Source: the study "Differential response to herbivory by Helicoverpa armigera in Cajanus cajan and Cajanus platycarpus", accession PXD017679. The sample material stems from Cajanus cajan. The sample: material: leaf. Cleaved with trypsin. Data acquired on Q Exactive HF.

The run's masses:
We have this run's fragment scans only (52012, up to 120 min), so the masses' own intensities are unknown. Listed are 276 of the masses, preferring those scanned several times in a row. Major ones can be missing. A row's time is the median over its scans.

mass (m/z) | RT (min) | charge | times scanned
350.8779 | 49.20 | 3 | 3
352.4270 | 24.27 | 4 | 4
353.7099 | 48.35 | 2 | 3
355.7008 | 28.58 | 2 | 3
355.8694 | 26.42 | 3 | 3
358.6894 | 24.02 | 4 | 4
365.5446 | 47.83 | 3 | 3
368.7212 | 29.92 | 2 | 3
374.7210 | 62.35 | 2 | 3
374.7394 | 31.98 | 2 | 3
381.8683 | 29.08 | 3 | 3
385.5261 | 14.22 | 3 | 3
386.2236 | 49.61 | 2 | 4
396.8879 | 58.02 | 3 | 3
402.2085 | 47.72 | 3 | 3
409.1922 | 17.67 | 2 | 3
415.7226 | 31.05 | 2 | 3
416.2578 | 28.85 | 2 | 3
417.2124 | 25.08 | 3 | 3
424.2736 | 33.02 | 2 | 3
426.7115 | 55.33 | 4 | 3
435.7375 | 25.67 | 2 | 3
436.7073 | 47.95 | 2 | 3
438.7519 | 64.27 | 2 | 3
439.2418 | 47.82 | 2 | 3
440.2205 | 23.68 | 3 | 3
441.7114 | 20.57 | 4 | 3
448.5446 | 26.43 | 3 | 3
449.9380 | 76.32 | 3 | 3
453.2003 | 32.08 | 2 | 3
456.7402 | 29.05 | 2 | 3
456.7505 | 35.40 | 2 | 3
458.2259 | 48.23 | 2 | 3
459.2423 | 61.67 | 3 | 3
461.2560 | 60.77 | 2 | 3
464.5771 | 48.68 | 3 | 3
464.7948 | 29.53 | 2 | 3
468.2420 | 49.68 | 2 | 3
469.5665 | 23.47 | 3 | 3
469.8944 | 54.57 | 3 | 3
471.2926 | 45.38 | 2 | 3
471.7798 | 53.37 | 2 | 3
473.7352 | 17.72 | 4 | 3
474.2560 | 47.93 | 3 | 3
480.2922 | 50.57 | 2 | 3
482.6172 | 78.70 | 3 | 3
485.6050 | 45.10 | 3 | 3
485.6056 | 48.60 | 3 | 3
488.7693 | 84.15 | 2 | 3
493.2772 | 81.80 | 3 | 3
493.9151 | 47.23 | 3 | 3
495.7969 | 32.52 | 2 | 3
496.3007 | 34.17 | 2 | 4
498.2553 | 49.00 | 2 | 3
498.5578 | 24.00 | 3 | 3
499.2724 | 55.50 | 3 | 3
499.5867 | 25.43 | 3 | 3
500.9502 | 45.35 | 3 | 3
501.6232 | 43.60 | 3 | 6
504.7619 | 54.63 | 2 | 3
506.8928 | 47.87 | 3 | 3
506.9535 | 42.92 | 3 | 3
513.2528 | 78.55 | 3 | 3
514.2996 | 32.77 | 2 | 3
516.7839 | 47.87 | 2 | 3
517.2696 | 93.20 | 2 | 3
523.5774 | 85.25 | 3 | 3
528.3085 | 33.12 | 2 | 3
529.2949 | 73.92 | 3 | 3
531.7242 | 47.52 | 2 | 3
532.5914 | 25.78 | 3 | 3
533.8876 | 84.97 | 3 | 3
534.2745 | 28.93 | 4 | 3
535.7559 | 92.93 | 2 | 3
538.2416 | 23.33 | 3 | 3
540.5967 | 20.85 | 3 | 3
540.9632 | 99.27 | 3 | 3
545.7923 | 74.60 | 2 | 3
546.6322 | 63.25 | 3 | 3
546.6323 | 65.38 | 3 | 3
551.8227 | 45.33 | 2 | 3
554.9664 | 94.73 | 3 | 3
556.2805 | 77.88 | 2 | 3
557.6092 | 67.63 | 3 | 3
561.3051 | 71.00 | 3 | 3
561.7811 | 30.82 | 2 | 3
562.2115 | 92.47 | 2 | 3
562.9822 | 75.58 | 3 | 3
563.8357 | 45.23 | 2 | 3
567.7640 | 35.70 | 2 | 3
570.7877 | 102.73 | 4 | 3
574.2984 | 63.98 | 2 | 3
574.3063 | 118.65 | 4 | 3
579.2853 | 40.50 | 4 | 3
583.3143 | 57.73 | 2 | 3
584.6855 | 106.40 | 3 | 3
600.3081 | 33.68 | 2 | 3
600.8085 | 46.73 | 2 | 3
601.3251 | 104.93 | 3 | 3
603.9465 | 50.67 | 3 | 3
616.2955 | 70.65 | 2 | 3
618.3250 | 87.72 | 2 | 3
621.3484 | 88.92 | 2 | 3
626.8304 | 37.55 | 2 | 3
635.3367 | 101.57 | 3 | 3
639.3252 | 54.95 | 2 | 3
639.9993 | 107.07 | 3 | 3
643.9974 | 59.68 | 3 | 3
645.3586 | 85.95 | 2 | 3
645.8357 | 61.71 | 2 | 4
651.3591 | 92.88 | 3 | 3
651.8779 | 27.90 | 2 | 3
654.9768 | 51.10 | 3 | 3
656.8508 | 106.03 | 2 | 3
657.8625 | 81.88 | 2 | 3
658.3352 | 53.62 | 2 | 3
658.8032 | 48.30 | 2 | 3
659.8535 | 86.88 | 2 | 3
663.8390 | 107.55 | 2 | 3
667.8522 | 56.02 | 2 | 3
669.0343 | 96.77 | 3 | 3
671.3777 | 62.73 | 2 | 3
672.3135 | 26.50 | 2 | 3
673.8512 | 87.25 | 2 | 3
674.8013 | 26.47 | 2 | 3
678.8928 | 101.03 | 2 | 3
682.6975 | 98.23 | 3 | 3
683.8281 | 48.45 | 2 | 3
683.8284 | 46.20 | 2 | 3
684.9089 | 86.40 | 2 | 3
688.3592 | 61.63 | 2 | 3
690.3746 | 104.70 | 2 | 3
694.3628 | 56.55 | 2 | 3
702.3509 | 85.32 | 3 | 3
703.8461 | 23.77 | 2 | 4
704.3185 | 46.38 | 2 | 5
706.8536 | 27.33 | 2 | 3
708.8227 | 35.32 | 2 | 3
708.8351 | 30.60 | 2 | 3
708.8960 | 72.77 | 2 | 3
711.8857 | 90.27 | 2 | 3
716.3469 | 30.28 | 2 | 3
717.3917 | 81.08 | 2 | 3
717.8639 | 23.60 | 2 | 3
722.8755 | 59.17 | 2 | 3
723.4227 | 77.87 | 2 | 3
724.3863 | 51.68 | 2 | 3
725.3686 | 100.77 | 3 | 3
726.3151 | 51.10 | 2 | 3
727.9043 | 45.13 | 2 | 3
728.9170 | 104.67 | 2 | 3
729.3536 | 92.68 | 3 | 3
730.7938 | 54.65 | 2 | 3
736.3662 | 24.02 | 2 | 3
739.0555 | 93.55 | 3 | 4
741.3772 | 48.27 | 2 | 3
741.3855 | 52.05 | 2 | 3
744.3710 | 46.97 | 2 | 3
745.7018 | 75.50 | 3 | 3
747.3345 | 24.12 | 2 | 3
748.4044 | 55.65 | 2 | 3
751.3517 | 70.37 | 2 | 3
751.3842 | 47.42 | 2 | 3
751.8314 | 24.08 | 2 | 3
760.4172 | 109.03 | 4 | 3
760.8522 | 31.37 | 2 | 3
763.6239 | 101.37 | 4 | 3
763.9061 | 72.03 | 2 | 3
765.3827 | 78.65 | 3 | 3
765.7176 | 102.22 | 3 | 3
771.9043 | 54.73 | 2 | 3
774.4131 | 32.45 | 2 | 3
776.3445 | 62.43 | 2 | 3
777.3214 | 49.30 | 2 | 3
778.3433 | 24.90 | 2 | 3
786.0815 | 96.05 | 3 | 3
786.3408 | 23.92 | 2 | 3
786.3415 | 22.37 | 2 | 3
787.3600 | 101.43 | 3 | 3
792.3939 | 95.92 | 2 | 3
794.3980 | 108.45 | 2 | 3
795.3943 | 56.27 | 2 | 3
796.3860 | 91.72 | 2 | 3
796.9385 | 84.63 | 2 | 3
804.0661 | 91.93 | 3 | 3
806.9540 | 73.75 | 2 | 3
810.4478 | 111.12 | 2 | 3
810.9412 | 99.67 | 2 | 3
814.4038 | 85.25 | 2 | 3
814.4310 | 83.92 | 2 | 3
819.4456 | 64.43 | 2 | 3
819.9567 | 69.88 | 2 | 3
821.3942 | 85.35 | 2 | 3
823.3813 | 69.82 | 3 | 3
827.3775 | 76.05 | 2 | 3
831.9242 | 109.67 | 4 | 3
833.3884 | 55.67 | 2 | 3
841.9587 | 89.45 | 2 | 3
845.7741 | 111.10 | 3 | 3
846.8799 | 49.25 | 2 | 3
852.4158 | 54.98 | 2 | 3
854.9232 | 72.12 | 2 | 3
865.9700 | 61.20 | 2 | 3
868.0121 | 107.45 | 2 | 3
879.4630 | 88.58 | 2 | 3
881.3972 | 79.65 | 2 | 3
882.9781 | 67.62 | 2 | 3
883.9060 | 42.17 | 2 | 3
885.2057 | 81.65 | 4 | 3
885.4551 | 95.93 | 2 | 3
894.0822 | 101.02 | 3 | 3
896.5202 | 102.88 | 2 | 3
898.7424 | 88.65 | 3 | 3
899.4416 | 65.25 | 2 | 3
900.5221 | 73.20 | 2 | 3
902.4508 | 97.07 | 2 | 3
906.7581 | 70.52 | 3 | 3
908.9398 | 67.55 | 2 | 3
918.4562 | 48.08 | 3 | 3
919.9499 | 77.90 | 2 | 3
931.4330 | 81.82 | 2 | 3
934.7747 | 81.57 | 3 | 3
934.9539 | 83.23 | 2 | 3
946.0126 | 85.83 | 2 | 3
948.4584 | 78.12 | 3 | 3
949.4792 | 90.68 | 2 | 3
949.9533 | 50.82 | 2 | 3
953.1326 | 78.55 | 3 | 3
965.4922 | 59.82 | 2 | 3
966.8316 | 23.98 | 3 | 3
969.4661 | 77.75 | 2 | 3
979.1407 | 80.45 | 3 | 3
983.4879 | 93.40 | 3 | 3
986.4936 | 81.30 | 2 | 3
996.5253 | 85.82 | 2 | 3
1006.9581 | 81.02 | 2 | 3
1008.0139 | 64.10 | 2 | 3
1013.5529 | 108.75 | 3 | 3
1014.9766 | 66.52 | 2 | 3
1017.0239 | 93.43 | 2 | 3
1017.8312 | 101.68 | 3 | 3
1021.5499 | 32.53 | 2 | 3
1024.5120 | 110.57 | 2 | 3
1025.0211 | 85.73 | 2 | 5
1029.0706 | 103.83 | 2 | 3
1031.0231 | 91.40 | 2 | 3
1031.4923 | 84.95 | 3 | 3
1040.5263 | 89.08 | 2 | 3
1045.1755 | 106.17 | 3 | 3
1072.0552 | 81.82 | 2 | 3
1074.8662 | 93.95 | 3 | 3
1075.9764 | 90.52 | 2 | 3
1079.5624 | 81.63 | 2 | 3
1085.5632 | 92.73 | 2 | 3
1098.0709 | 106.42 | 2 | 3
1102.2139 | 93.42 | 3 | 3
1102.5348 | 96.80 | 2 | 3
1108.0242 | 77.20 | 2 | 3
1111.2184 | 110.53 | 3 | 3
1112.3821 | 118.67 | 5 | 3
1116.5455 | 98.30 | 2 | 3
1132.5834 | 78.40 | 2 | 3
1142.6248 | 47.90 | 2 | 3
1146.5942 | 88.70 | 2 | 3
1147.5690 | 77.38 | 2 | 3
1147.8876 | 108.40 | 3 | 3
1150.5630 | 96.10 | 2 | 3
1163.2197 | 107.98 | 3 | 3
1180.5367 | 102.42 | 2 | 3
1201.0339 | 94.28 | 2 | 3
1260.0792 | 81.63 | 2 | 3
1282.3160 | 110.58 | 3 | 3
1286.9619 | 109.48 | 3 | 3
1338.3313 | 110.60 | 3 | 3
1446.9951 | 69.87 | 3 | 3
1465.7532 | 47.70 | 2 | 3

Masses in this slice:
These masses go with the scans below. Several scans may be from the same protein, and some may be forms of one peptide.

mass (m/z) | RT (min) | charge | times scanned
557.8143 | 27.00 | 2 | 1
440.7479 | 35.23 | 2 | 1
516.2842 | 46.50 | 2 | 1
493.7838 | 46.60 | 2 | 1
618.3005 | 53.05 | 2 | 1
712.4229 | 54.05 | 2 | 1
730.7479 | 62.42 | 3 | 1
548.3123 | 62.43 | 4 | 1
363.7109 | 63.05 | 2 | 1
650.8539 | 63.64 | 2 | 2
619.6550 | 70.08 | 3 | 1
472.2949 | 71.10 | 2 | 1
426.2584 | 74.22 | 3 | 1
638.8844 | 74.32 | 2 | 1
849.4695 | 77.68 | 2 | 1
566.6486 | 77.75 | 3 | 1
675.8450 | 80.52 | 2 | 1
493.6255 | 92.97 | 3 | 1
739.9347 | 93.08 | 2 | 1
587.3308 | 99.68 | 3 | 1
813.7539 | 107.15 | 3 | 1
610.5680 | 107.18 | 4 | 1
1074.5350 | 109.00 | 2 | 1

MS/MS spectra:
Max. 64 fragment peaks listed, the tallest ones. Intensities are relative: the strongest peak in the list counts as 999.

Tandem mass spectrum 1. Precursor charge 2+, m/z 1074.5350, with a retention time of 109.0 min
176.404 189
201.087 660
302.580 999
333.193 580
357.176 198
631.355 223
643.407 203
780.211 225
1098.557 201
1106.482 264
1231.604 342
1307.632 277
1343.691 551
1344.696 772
Putative peptide: AEESFQILDQLQDANIWK
Estimated confidence: uncertain
Assigned peaks:
  201.087 b2
  333.193 y2
  357.176 int(LDQ)
  631.355 y5
  1098.557 y9-NH3
  1343.691 y11
  1344.696 y11 13C

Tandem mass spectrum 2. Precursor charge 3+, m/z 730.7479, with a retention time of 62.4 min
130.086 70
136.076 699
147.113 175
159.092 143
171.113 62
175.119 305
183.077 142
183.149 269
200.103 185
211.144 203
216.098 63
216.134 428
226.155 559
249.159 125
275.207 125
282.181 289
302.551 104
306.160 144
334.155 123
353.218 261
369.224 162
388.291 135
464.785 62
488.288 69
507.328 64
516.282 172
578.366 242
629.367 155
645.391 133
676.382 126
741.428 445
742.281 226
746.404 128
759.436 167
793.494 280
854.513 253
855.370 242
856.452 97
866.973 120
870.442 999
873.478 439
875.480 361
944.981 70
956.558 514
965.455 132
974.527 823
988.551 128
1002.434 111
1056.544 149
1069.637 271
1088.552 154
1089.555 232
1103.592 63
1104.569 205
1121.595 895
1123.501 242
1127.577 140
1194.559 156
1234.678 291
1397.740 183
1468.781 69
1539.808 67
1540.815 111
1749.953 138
Putative peptide: SKPKPLAAYLFTNNEQLKK
Estimated confidence: secure
Assigned peaks:
  130.086 y1-NH3
  136.076 imm Y
  147.113 y1
  183.149 int(PL-CO)
  211.144 int(PL)
  216.098 int(TN)
  216.134 b2
  226.155 int(KP)
  275.207 y2
  282.181 int(PLA)
  353.218 b7-NH3(2+)
  388.291 y3
  507.328 int(PKPLA)
  516.282 int(PLAAY)
  578.366 int(PKPLAA)
  629.367 int(PLAAYL)
  645.391 y5
  741.428 y6-H2O
  759.436 y6
  793.494 b8
  856.452 y7-NH3
  866.973 y15-NH3(2+)
  873.478 y7
  875.480 y15(2+)
  956.558 b9
  974.527 y8
  1069.637 b10
  1103.592 y9-H2O
  1104.569 y9-NH3
  1121.595 y9
  1234.678 y10
  1397.740 y11
  1468.781 y12
  1539.808 y13
  1540.815 y13 13C
  1749.953 y15

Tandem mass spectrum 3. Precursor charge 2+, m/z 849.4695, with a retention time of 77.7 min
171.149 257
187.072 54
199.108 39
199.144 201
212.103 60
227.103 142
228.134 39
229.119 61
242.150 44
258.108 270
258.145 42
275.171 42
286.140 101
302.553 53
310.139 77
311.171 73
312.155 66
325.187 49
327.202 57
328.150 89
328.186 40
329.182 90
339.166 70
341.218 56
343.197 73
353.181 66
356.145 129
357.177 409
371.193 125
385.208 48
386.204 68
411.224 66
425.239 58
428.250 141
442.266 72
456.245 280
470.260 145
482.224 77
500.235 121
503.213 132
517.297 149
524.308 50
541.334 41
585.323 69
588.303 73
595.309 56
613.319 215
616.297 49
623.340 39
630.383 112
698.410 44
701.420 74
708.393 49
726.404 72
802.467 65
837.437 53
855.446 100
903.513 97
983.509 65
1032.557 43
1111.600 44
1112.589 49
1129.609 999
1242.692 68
Putative peptide: unassigned

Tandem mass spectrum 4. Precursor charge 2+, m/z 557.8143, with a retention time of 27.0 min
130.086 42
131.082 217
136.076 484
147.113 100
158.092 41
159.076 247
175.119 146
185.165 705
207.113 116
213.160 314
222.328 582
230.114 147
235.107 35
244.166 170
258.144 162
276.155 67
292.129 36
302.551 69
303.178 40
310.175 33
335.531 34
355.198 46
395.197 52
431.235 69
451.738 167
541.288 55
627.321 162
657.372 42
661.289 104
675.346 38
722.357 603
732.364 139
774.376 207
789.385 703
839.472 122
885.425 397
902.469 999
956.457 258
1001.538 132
Putative peptide: IVLGGQRDEK
Estimated confidence: secure
Assigned peaks:
  130.086 y1-NH3
  147.113 y1
  185.165 a2
  213.160 b2
  258.144 y2-H2O
  276.155 y2
  395.197 y7(2+)
  451.738 y8(2+)
  675.346 y5
  732.364 y6
  789.385 y7
  839.472 b8
  902.469 y8
  1001.538 y9
Further peaks fit a co-eluting peptide: SAAYYQQGAR [z=2] - b2 159.076, y1 175.119, b3 230.114, y3 303.178, y4 431.235, y6 722.357, y7 885.425, y8 956.457

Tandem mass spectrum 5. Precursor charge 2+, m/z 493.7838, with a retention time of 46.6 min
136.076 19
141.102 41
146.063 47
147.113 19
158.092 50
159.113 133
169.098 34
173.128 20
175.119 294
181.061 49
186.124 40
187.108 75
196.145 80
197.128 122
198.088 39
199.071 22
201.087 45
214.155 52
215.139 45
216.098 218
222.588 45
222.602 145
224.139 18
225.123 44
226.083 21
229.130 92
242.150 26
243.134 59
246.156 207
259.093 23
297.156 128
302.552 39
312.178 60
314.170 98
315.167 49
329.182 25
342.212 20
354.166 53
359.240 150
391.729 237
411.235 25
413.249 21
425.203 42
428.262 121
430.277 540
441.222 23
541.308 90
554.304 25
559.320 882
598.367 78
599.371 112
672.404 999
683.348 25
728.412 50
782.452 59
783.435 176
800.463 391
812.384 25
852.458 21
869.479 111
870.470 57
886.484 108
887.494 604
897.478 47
Putative peptide: VSQLEAIAR
Estimated confidence: secure
Assigned peaks:
  158.092 y1-NH3
  159.113 a2
  169.098 b2-H2O
  175.119 y1
  187.108 b2
  198.088 int(SQ-H2O)
  201.087 int(EA)
  214.155 int(QL-CO)
  215.139 int(LE-CO)
  216.098 int(SQ)
  225.123 int(LE-H2O)
  229.130 y2-NH3
  242.150 int(QL)
  243.134 int(LE)
  246.156 y2
  297.156 b3-H2O
  314.170 int(LEA)
  315.167 b3
  329.182 int(SQL)
  342.212 y3-NH3
  359.240 y3
  391.729 y7-H2O(2+)
  413.249 y4-NH3
  430.277 y4
  541.308 y5-H2O
  559.320 y5
  672.404 y6
  782.452 y7-H2O
  783.435 y7-NH3
  800.463 y7
  869.479 y8-H2O
  870.470 y8-NH3
  887.494 y8

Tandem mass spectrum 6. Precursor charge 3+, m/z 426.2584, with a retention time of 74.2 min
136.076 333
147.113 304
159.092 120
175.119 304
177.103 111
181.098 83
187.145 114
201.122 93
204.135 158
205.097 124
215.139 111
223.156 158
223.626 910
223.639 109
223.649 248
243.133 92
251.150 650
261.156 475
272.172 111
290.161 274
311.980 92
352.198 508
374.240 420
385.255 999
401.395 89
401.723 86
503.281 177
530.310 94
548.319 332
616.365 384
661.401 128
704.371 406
Putative peptide: HLTPVILELGGK
Estimated confidence: secure
Assigned peaks:
  147.113 y1
  187.145 int(LT-CO)
  204.135 y2
  215.139 int(LT)
  223.156 a2
  243.133 int(LE)
  251.150 b2
  261.156 y3
  352.198 b3
  374.240 y4
  503.281 y5
  530.310 b5-H2O
  548.319 b5
  616.365 y6
  661.401 b6

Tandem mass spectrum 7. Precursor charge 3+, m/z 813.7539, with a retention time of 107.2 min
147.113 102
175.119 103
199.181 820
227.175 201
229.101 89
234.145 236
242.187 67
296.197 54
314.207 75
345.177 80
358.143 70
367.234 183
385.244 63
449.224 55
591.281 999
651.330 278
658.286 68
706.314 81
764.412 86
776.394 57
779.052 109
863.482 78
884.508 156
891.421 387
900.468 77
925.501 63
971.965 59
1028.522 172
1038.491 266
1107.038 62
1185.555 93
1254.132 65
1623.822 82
Putative peptide: LISALKEELEQFFGKDPMESK
Estimated confidence: secure
Assigned peaks:
  147.113 y1
  199.181 a2
  227.175 b2
  229.101 int(PM)
  234.145 y2
  242.187 int(LK)
  296.197 b3-H2O
  314.207 b3
  345.177 y3-H2O
  358.143 int(PME)
  367.234 b4-H2O
  385.244 b4
  591.281 y5
  706.314 y6
  884.508 b8
  891.421 y8
  1038.491 y9
  1107.038 y19(2+)
  1185.555 y10

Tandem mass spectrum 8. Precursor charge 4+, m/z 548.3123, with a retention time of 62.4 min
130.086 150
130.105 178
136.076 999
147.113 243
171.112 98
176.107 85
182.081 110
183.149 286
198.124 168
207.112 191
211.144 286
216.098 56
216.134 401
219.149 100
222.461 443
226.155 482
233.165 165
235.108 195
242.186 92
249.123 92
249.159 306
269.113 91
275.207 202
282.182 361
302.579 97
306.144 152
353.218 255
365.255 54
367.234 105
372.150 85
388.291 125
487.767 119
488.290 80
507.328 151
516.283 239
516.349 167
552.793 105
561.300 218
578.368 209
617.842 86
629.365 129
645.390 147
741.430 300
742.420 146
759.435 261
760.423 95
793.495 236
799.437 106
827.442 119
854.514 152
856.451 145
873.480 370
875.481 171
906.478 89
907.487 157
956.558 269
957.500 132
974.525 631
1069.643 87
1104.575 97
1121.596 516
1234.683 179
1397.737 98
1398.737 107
Same neutral mass as scan 2, at another charge and at about the same time. Recurring here: scan 2's y5, y6, y7, y8, y9, y10, y11 and y15(2+).
Putative peptide: SKPKPLAAYLFTNNEQLKK
Estimated confidence: secure
Assigned peaks:
  130.086 y1-NH3
  136.076 imm Y
  147.113 y1
  183.149 int(PL-CO)
  198.124 b2-H2O
  207.112 int(AY-CO)
  211.144 int(PL)
  216.098 int(TN)
  216.134 b2
  226.155 int(KP)
  235.108 int(AY)
  242.186 int(LK)
  249.123 int(FT)
  275.207 y2
  282.182 int(PLA)
  306.144 int(AAY)
  353.218 b7-NH3(2+)
  372.150 int(NEQ)
  388.291 y3
  487.767 y8(2+)
  507.328 int(PKPLA)
  516.283 int(PLAAY)
  516.349 y4
  552.793 y9-NH3(2+)
  561.300 y9(2+)
  578.368 int(PKPLAA)
  617.842 y10(2+)
  629.365 int(PLAAYL)
  645.390 y5
  741.430 y6-H2O
  759.435 y6
  793.495 b8
  856.451 y7-NH3
  873.480 y7
  875.481 y15(2+)
  956.558 b9
  957.500 y8-NH3
  974.525 y8
  1069.643 b10
  1104.575 y9-NH3
  1121.596 y9
  1234.683 y10
  1397.737 y11
  1398.737 y11 13C

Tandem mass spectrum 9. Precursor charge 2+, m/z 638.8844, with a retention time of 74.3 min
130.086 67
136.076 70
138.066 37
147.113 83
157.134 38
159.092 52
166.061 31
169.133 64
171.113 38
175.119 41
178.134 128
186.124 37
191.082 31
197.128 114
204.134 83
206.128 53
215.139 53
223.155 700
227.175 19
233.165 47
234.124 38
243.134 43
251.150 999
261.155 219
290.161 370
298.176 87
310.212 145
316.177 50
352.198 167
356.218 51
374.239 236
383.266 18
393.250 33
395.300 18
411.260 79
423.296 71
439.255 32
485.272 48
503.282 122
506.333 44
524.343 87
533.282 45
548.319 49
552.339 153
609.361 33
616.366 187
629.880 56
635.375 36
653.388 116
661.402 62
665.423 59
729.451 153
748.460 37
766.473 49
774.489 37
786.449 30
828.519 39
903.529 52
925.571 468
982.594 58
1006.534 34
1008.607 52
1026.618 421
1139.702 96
The same neutral mass as scan 6, in a different charge state and at about the same time. Recurring here: that scan's b5, b6, y1, y2, y3, y4, y5 and y6.
Putative peptide: HLTPVILELGGK
Estimated confidence: secure
Assigned peaks:
  130.086 y1-NH3
  147.113 y1
  169.133 int(PV-CO)
  171.113 int(LG)
  186.124 y2-H2O
  197.128 int(PV)
  204.134 y2
  215.139 int(LT)
  223.155 a2
  227.175 int(IL)
  243.134 int(LE)
  251.150 b2
  261.155 y3
  298.176 int(TPV)
  310.212 int(PVI)
  352.198 b3
  356.218 int(ILE)
  374.239 y4
  411.260 int(LTPV)
  423.296 int(PVIL)
  485.272 y5-H2O
  503.282 y5
  548.319 b5
  552.339 int(PVILE)
  616.366 y6
  629.880 precursor-H2O(2+)
  661.402 b6
  665.423 int(PVILEL)
  729.451 y7
  774.489 b7
  828.519 y8
  903.529 b8
  925.571 y9
  1008.607 y10-H2O
  1026.618 y10
  1139.702 y11

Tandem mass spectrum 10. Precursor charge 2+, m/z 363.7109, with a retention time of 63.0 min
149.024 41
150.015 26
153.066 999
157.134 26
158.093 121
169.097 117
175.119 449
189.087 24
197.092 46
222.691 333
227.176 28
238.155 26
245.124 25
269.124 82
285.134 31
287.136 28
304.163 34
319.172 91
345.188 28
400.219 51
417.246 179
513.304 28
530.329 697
Putative peptide: no confident match

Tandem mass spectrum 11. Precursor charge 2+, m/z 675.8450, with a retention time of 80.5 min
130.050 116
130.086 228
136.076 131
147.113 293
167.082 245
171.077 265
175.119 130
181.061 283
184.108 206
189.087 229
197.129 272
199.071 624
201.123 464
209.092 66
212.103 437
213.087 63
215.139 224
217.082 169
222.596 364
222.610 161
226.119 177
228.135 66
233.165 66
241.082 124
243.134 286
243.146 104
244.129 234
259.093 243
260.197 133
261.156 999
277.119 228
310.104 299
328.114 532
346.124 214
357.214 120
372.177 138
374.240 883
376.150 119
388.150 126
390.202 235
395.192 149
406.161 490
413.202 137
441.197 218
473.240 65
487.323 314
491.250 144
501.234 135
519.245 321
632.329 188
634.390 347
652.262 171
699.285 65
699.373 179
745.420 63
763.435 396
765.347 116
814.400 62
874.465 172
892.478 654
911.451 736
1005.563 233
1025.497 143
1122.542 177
Putative peptide: ESEIEEFIINK
Estimated confidence: secure
Assigned peaks:
  130.086 y1-NH3
  147.113 y1
  189.087 a2
  199.071 b2-H2O
  215.139 int(EI-CO)
  217.082 b2
  228.135 int(IN)
  241.082 int(EE-H2O)
  243.134 int(EI)
  243.146 y2-H2O
  244.129 y2-NH3
  259.093 int(EE)
  261.156 y2
  277.119 int(EF)
  328.114 b3-H2O
  346.124 b3
  357.214 y3-NH3
  372.177 int(EIE)
  374.240 y3
  388.150 int(EEF-H2O)
  390.202 int(EFI)
  406.161 int(EEF)
  441.197 b4-H2O
  487.323 y4
  519.245 int(IEEF)
  634.390 y5
  699.285 b6-H2O
  745.420 y6-H2O
  763.435 y6
  874.465 y7-H2O
  892.478 y7
  1005.563 y8

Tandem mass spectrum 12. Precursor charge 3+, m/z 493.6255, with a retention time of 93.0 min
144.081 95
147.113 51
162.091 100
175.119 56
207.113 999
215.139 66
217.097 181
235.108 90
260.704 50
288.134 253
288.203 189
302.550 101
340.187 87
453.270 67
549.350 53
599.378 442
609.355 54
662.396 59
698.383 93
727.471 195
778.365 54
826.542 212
Putative peptide: SFFSAIVKPELLK
Estimated confidence: secure
Assigned peaks:
  147.113 y1
  207.113 a2
  217.097 b2-H2O
  235.108 b2
  340.187 int(PEL)
  453.270 int(PELL)
  549.350 y10(2+)
  599.378 y5
  727.471 y6
  826.542 y7

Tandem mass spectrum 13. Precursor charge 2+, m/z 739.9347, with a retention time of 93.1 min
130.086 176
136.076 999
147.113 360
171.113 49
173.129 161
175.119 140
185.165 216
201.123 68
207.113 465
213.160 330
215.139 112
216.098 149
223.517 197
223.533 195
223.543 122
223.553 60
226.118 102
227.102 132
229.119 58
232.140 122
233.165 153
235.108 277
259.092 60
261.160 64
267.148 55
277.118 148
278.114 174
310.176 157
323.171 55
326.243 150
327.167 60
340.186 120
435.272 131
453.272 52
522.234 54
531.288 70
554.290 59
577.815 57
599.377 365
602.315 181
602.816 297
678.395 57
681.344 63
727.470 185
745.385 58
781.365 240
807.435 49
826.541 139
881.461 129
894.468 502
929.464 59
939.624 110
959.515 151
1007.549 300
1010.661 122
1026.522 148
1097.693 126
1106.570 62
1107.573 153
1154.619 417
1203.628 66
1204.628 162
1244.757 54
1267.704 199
Same neutral mass as scan 12, in a different charge state and at about the same time. The peaks in common include scan 12's b2, y1, y5, y6 and y7.
Putative peptide: SFFSAIVKPELLK
Estimated confidence: secure
Assigned peaks:
  130.086 y1-NH3
  147.113 y1
  207.113 a2
  235.108 b2
  340.186 int(PEL)
  453.272 int(PELL)
  522.234 b5-H2O
  599.377 y5
  727.470 y6
  826.541 y7
  939.624 y8
  1010.661 y9
  1097.693 y10
  1244.757 y11
Further peaks fit a co-eluting peptide: GGYFEMTNIPPQTVEEIYK [z=3] - b3 278.114, y2 310.176, y5 681.344, y7 881.461, y9 1106.570, y10 1203.628

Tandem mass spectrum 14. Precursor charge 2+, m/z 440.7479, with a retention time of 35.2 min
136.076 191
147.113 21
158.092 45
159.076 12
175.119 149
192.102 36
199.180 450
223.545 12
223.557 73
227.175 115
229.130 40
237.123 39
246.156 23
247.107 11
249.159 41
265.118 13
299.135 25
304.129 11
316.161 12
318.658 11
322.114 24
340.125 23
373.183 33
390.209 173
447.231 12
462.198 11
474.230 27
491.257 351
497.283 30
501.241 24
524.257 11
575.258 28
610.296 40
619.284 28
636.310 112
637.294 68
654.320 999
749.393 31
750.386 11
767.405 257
Putative peptide: ILYTGSAR
Estimated confidence: secure
Assigned peaks:
  136.076 imm Y
  158.092 y1-NH3
  159.076 int(TG)
  175.119 y1
  199.180 a2
  227.175 b2
  229.130 y2-NH3
  237.123 int(YT-CO)
  246.156 y2
  247.107 int(YT-H2O)
  265.118 int(YT)
  316.161 y3-NH3
  318.658 y6-H2O(2+)
  373.183 y4-NH3
  390.209 y4
  474.230 y5-NH3
  491.257 y5
  636.310 y6-H2O
  637.294 y6-NH3
  654.320 y6
  749.393 y7-H2O
  767.405 y7

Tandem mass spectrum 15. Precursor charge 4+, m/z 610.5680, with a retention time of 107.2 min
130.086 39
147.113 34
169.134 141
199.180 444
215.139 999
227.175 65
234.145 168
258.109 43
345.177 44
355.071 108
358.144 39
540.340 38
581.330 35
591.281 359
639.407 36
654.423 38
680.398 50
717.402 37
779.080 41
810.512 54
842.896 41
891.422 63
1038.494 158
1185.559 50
Same neutral mass as scan 7, in a different charge state and at about the same time. Recurring here: scan 7's b2, y1, y2, y5, y8, y9 and y10.
Putative peptide: LISALKEELEQFFGKDPMESK
Estimated confidence: probable
Assigned peaks:
  130.086 y1-NH3
  147.113 y1
  199.180 a2
  227.175 b2
  234.145 y2
  258.109 int(EQ)
  345.177 y3-H2O
  358.144 int(PME)
  591.281 y5
  842.896 y14(2+)
  891.422 y8
  1038.494 y9
  1185.559 y10

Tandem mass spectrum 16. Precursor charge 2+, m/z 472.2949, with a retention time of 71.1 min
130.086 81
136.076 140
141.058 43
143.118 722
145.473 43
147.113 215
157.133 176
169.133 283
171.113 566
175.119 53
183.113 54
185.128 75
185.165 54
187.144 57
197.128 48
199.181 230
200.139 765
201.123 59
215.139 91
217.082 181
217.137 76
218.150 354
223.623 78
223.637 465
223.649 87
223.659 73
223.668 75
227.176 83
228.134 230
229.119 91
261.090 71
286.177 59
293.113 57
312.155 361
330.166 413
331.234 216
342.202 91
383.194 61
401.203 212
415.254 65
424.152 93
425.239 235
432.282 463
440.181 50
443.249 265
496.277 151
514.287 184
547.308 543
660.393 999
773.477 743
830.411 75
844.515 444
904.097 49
Putative peptide: VAILDTLAK
Estimated confidence: secure
Assigned peaks:
  130.086 y1-NH3
  143.118 a2
  147.113 y1
  157.133 int(AI-CO)
  171.113 b2
  185.128 int(AI)
  187.144 int(TL-CO)
  197.128 int(TL-H2O)
  199.181 int(IL-CO)
  200.139 y2-H2O
  201.123 y2-NH3
  215.139 int(TL)
  217.082 int(DT)
  218.150 y2
  227.176 int(IL)
  229.119 int(LD)
  286.177 int(TLA)
  312.155 int(LDT-H2O)
  330.166 int(LDT)
  331.234 y3
  342.202 int(ILD)
  401.203 int(DTLA)
  415.254 y4-NH3
  432.282 y4
  443.249 int(ILDT)
  547.308 y5
  660.393 y6
  773.477 y7
  844.515 y8

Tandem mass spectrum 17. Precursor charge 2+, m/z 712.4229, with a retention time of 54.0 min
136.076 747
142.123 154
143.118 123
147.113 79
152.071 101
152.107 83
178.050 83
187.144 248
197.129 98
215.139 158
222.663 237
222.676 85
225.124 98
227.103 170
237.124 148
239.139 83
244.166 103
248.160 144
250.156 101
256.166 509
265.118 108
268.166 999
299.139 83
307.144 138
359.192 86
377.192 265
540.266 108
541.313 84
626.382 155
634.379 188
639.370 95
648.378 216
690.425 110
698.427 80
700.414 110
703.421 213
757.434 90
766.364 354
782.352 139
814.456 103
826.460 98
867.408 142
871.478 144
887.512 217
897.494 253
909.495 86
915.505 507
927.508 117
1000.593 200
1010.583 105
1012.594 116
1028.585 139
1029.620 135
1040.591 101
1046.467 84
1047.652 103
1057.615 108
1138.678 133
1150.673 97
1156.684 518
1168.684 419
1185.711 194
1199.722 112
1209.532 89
Putative peptide: not identified

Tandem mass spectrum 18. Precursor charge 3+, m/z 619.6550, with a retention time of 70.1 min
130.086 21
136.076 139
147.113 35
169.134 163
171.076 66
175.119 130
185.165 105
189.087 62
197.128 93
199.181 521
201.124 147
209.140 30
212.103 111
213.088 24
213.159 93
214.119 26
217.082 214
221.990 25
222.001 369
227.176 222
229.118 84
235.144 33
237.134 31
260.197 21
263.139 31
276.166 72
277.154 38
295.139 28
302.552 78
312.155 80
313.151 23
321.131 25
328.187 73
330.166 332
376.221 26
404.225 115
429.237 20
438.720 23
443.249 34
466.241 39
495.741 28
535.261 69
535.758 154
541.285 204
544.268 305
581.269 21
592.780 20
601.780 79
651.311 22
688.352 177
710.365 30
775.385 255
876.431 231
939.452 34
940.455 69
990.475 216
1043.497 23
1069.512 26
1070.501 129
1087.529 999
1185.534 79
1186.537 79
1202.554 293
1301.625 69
Putative peptide: ILTDLVDPNTSFHQTR
Estimated confidence: secure
Assigned peaks:
  171.076 int(TS-H2O)
  175.119 y1
  185.165 int(LV-CO)
  189.087 int(TS)
  199.181 a2
  201.124 int(DL-CO)
  212.103 int(PN)
  213.088 int(DP)
  213.159 int(LV)
  217.082 int(TD)
  227.176 b2
  229.118 int(DL)
  276.166 y2
  295.139 int(PNT-H2O)
  312.155 int(VDP)
  313.151 int(PNT)
  328.187 int(DLV)
  330.166 int(LTD)
  404.225 y3
  429.237 int(TDLV)
  438.720 y7(2+)
  443.249 b4
  495.741 y8(2+)
  535.261 y9-H2O(2+)
  535.758 y9-NH3(2+)
  541.285 y4
  544.268 y9(2+)
  592.780 y10-H2O(2+)
  601.780 y10(2+)
  651.311 y11(2+)
  688.352 y5
  775.385 y6
  876.431 y7
  990.475 y8
  1069.512 y9-H2O
  1070.501 y9-NH3
  1087.529 y9
  1185.534 y10-NH3
  1186.537 y10-NH3 13C
  1202.554 y10
  1301.625 y11

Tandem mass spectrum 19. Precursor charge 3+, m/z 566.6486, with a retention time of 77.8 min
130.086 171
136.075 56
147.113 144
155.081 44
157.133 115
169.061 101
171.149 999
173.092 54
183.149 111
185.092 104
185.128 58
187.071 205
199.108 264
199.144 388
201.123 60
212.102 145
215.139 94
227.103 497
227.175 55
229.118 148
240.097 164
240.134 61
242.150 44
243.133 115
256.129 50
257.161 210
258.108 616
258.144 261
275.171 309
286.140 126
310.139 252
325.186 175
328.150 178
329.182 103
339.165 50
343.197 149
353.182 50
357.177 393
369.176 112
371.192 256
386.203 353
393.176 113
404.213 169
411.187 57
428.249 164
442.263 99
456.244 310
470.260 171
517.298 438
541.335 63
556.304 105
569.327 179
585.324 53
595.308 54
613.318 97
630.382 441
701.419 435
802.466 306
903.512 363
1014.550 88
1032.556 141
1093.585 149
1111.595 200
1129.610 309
Putative peptide: unidentified

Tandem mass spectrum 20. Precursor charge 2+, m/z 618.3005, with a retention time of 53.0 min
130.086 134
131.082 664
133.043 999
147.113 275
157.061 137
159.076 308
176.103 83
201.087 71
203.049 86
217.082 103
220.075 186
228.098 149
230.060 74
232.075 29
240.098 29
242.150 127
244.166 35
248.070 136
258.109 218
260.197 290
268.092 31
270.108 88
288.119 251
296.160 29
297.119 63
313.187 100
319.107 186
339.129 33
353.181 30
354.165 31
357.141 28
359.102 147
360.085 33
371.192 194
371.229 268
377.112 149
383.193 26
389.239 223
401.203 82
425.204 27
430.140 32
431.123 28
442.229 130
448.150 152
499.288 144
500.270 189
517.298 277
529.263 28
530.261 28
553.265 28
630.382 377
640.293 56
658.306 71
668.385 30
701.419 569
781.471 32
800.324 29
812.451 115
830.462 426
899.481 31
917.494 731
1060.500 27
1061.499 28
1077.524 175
Putative peptide: SAC[Carbamidomethyl]SEALQELK
Estimated confidence: secure
Assigned peaks:
  130.086 y1-NH3
  131.082 a2
  133.043 imm C(cam)
  147.113 y1
  159.076 b2
  201.087 int(EA)
  217.082 int(SE)
  220.075 int(C[Carbamidomethyl]S-CO)
  230.060 int(C[Carbamidomethyl]S-H2O)
  232.075 int(AC[Carbamidomethyl])
  240.098 int(QE-H2O)
  242.150 int(LQ)
  248.070 int(C[Carbamidomethyl]S)
  258.109 int(QE)
  260.197 y2
  270.108 int(SEA-H2O)
  288.119 int(SEA)
  313.187 int(ALQ)
  319.107 b3
  353.181 int(LQE-H2O)
  359.102 int(C[Carbamidomethyl]SE-H2O)
  371.192 int(LQE)
  371.229 y3-H2O
  377.112 int(C[Carbamidomethyl]SE)
  389.239 y3
  401.203 int(SEAL)
  442.229 int(EALQ)
  448.150 int(AC[Carbamidomethyl]SE)
  499.288 y4-H2O
  500.270 y4-NH3
  517.298 y4
  530.261 y9-H2O(2+)
  630.382 y5
  701.419 y6
  812.451 y7-H2O
  830.462 y7
  899.481 y8-H2O
  917.494 y8
  1060.500 y9-NH3
  1061.499 y9-NH3 13C
  1077.524 y9

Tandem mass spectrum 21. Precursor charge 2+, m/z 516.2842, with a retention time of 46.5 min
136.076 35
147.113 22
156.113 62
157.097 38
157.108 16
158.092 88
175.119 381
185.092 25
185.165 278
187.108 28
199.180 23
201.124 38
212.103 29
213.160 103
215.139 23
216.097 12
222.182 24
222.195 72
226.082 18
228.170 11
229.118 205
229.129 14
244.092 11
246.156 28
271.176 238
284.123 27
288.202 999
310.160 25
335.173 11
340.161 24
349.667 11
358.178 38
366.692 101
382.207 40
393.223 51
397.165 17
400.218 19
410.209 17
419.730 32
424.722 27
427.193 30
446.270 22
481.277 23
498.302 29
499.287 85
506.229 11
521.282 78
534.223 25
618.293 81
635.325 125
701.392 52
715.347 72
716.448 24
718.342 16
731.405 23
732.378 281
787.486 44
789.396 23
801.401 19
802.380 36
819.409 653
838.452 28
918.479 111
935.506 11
Putative peptide: IVSPNQFAR
Estimated confidence: secure
Assigned peaks:
  157.097 int(SP-CO)
  157.108 y1-H2O
  158.092 y1-NH3
  175.119 y1
  185.092 int(SP)
  185.165 a2
  187.108 int(VS)
  212.103 int(PN)
  213.160 b2
  229.129 y2-NH3
  246.156 y2
  340.161 int(PNQ)
  358.178 y6-NH3(2+)
  366.692 y6(2+)
  393.223 y3
  410.209 y7(2+)
  427.193 int(SPNQ)
  521.282 y4
  618.293 y5-NH3
  635.325 y5
  715.347 y6-NH3
  732.378 y6
  801.401 y7-H2O
  802.380 y7-NH3
  819.409 y7
  918.479 y8

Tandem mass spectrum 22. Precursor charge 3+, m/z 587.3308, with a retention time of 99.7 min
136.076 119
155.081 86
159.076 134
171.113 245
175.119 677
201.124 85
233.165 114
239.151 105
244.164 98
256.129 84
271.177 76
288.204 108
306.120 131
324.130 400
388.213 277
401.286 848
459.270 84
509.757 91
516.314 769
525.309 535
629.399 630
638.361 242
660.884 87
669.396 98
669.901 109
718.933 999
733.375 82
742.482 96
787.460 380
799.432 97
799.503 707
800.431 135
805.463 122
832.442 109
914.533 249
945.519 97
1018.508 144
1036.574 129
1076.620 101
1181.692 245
Putative peptide: DAHVRPGIDGLLDILR
Estimated confidence: secure
Assigned peaks:
  155.081 int(PG)
  159.076 a2
  171.113 int(GI)
  175.119 y1
  271.177 y2-NH3
  288.204 y2
  306.120 b3-H2O
  324.130 b3
  401.286 y3
  509.757 b10(2+)
  516.314 y4
  525.309 y14(3+)
  629.399 y5
  660.884 y12-NH3(2+)
  669.396 y12(2+)
  669.901 y12(2+) 13C
  718.933 y13(2+)
  733.375 b7
  742.482 y6
  787.460 y14(2+)
  799.503 y7
  914.533 y8
  1018.508 b10
  1181.692 y11

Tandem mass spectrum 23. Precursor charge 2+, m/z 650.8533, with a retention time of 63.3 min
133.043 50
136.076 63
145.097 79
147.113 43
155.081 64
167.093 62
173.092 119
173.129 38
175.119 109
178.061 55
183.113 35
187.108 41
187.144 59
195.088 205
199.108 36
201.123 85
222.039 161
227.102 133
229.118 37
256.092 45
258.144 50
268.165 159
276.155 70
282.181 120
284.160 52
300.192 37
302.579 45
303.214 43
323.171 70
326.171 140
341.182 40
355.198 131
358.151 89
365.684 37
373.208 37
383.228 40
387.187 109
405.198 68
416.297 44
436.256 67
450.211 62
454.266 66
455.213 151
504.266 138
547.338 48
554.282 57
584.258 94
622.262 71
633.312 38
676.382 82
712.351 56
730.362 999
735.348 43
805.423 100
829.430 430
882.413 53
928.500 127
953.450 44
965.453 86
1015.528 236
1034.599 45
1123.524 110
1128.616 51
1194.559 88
Putative peptide: ATLSVVPEVEEK
Estimated confidence: secure
Assigned peaks:
  145.097 a2
  147.113 y1
  155.081 b2-H2O
  173.092 b2
  173.129 int(LS-CO)
  183.113 int(LS-H2O)
  187.108 int(SV)
  199.108 int(PE-CO)
  201.123 int(LS)
  227.102 int(PE)
  229.118 int(EV)
  258.144 y2-H2O
  268.165 b3-H2O
  276.155 y2
  282.181 int(LSV-H2O)
  300.192 int(LSV)
  326.171 int(VPE)
  355.198 b4-H2O
  365.684 y6(2+)
  373.208 b4
  383.228 int(SVVP)
  387.187 y3-H2O
  405.198 y3
  454.266 b5-H2O
  455.213 int(PEVE)
  504.266 y4
  584.258 int(PEVEE)
  633.312 y5
  712.351 y6-H2O
  730.362 y6
  829.430 y7
  928.500 y8
  1015.528 y9
  1128.616 y10

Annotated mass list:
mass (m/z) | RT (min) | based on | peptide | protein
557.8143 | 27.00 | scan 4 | IVLGGQRDEK | Aldehyde dehydrogenase (A0A151R7B9)
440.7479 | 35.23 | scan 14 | ILYTGSAR | Aldehyde dehydrogenase (A0A151R7B9)
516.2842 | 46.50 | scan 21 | IVSPNQFAR | Aldehyde dehydrogenase (A0A151R7B9)
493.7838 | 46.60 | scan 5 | VSQLEAIAR | Aldehyde dehydrogenase (A0A151R7B9)
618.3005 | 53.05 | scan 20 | SAC[Carbamidomethyl]SEALQELK | Aldehyde dehydrogenase (A0A151R7B9)
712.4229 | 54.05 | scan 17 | unknown | -
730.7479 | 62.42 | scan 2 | SKPKPLAAYLFTNNEQLKK | Aldehyde dehydrogenase (A0A151R7B9)
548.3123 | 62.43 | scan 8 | SKPKPLAAYLFTNNEQLKK | Aldehyde dehydrogenase (A0A151R7B9)
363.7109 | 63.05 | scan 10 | unknown | -
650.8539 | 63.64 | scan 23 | ATLSVVPEVEEK | Aldehyde dehydrogenase (A0A151R7B9)
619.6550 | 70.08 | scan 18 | ILTDLVDPNTSFHQTR | Sister chromatid cohesion protein PDS5 isogeny B (A0A151T725)
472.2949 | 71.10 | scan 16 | VAILDTLAK | Sister chromatid cohesion protein PDS5 isogeny B (A0A151T725)
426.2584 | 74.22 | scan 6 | HLTPVILELGGK | Aldehyde dehydrogenase (A0A151R7B9)
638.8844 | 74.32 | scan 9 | HLTPVILELGGK | Aldehyde dehydrogenase (A0A151R7B9)
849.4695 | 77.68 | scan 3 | unknown | -
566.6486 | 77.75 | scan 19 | unknown | -
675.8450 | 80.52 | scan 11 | ESEIEEFIINK | Sister chromatid cohesion protein PDS5 isogeny B (A0A151T725)
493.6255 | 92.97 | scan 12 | SFFSAIVKPELLK | Sister chromatid cohesion protein PDS5 isogeny B (A0A151T725)
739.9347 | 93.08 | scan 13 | SFFSAIVKPELLK | Sister chromatid cohesion protein PDS5 isogeny B (A0A151T725)
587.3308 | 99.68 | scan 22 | DAHVRPGIDGLLDILR | Sister chromatid cohesion protein PDS5 isogeny B (A0A151T725)
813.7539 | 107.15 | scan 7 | LISALKEELEQFFGKDPMESK | Aldehyde dehydrogenase (A0A151R7B9)
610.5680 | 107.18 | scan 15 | LISALKEELEQFFGKDPMESK | Aldehyde dehydrogenase (A0A151R7B9)
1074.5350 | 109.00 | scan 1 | AEESFQILDQLQDANIWK (uncertain) | Sister chromatid cohesion protein PDS5 isogeny B (A0A151T725), if the peptide is right

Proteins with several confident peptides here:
- Scans 2, 4, 5, 6, 7, 8, 9, 14, 15, 20, 21 and 23: 9 peptides of Aldehyde dehydrogenase (KK1_040355, A0A151R7B9). These scans cover residues 50-61, 92-100, 134-144, 249-256, 268-279, 326-346, 351-359, 373-382 and 427-445 of its 541 residues.
- Scans 11, 12, 13, 16, 18 and 22: 5 peptides of Sister chromatid cohesion protein PDS5 isogeny B (KK1_017380, A0A151T725). These scans cover residues 3-15, 73-81, 505-520, 712-722 and 763-778 of its 1620 residues. Scan 1 may belong here too.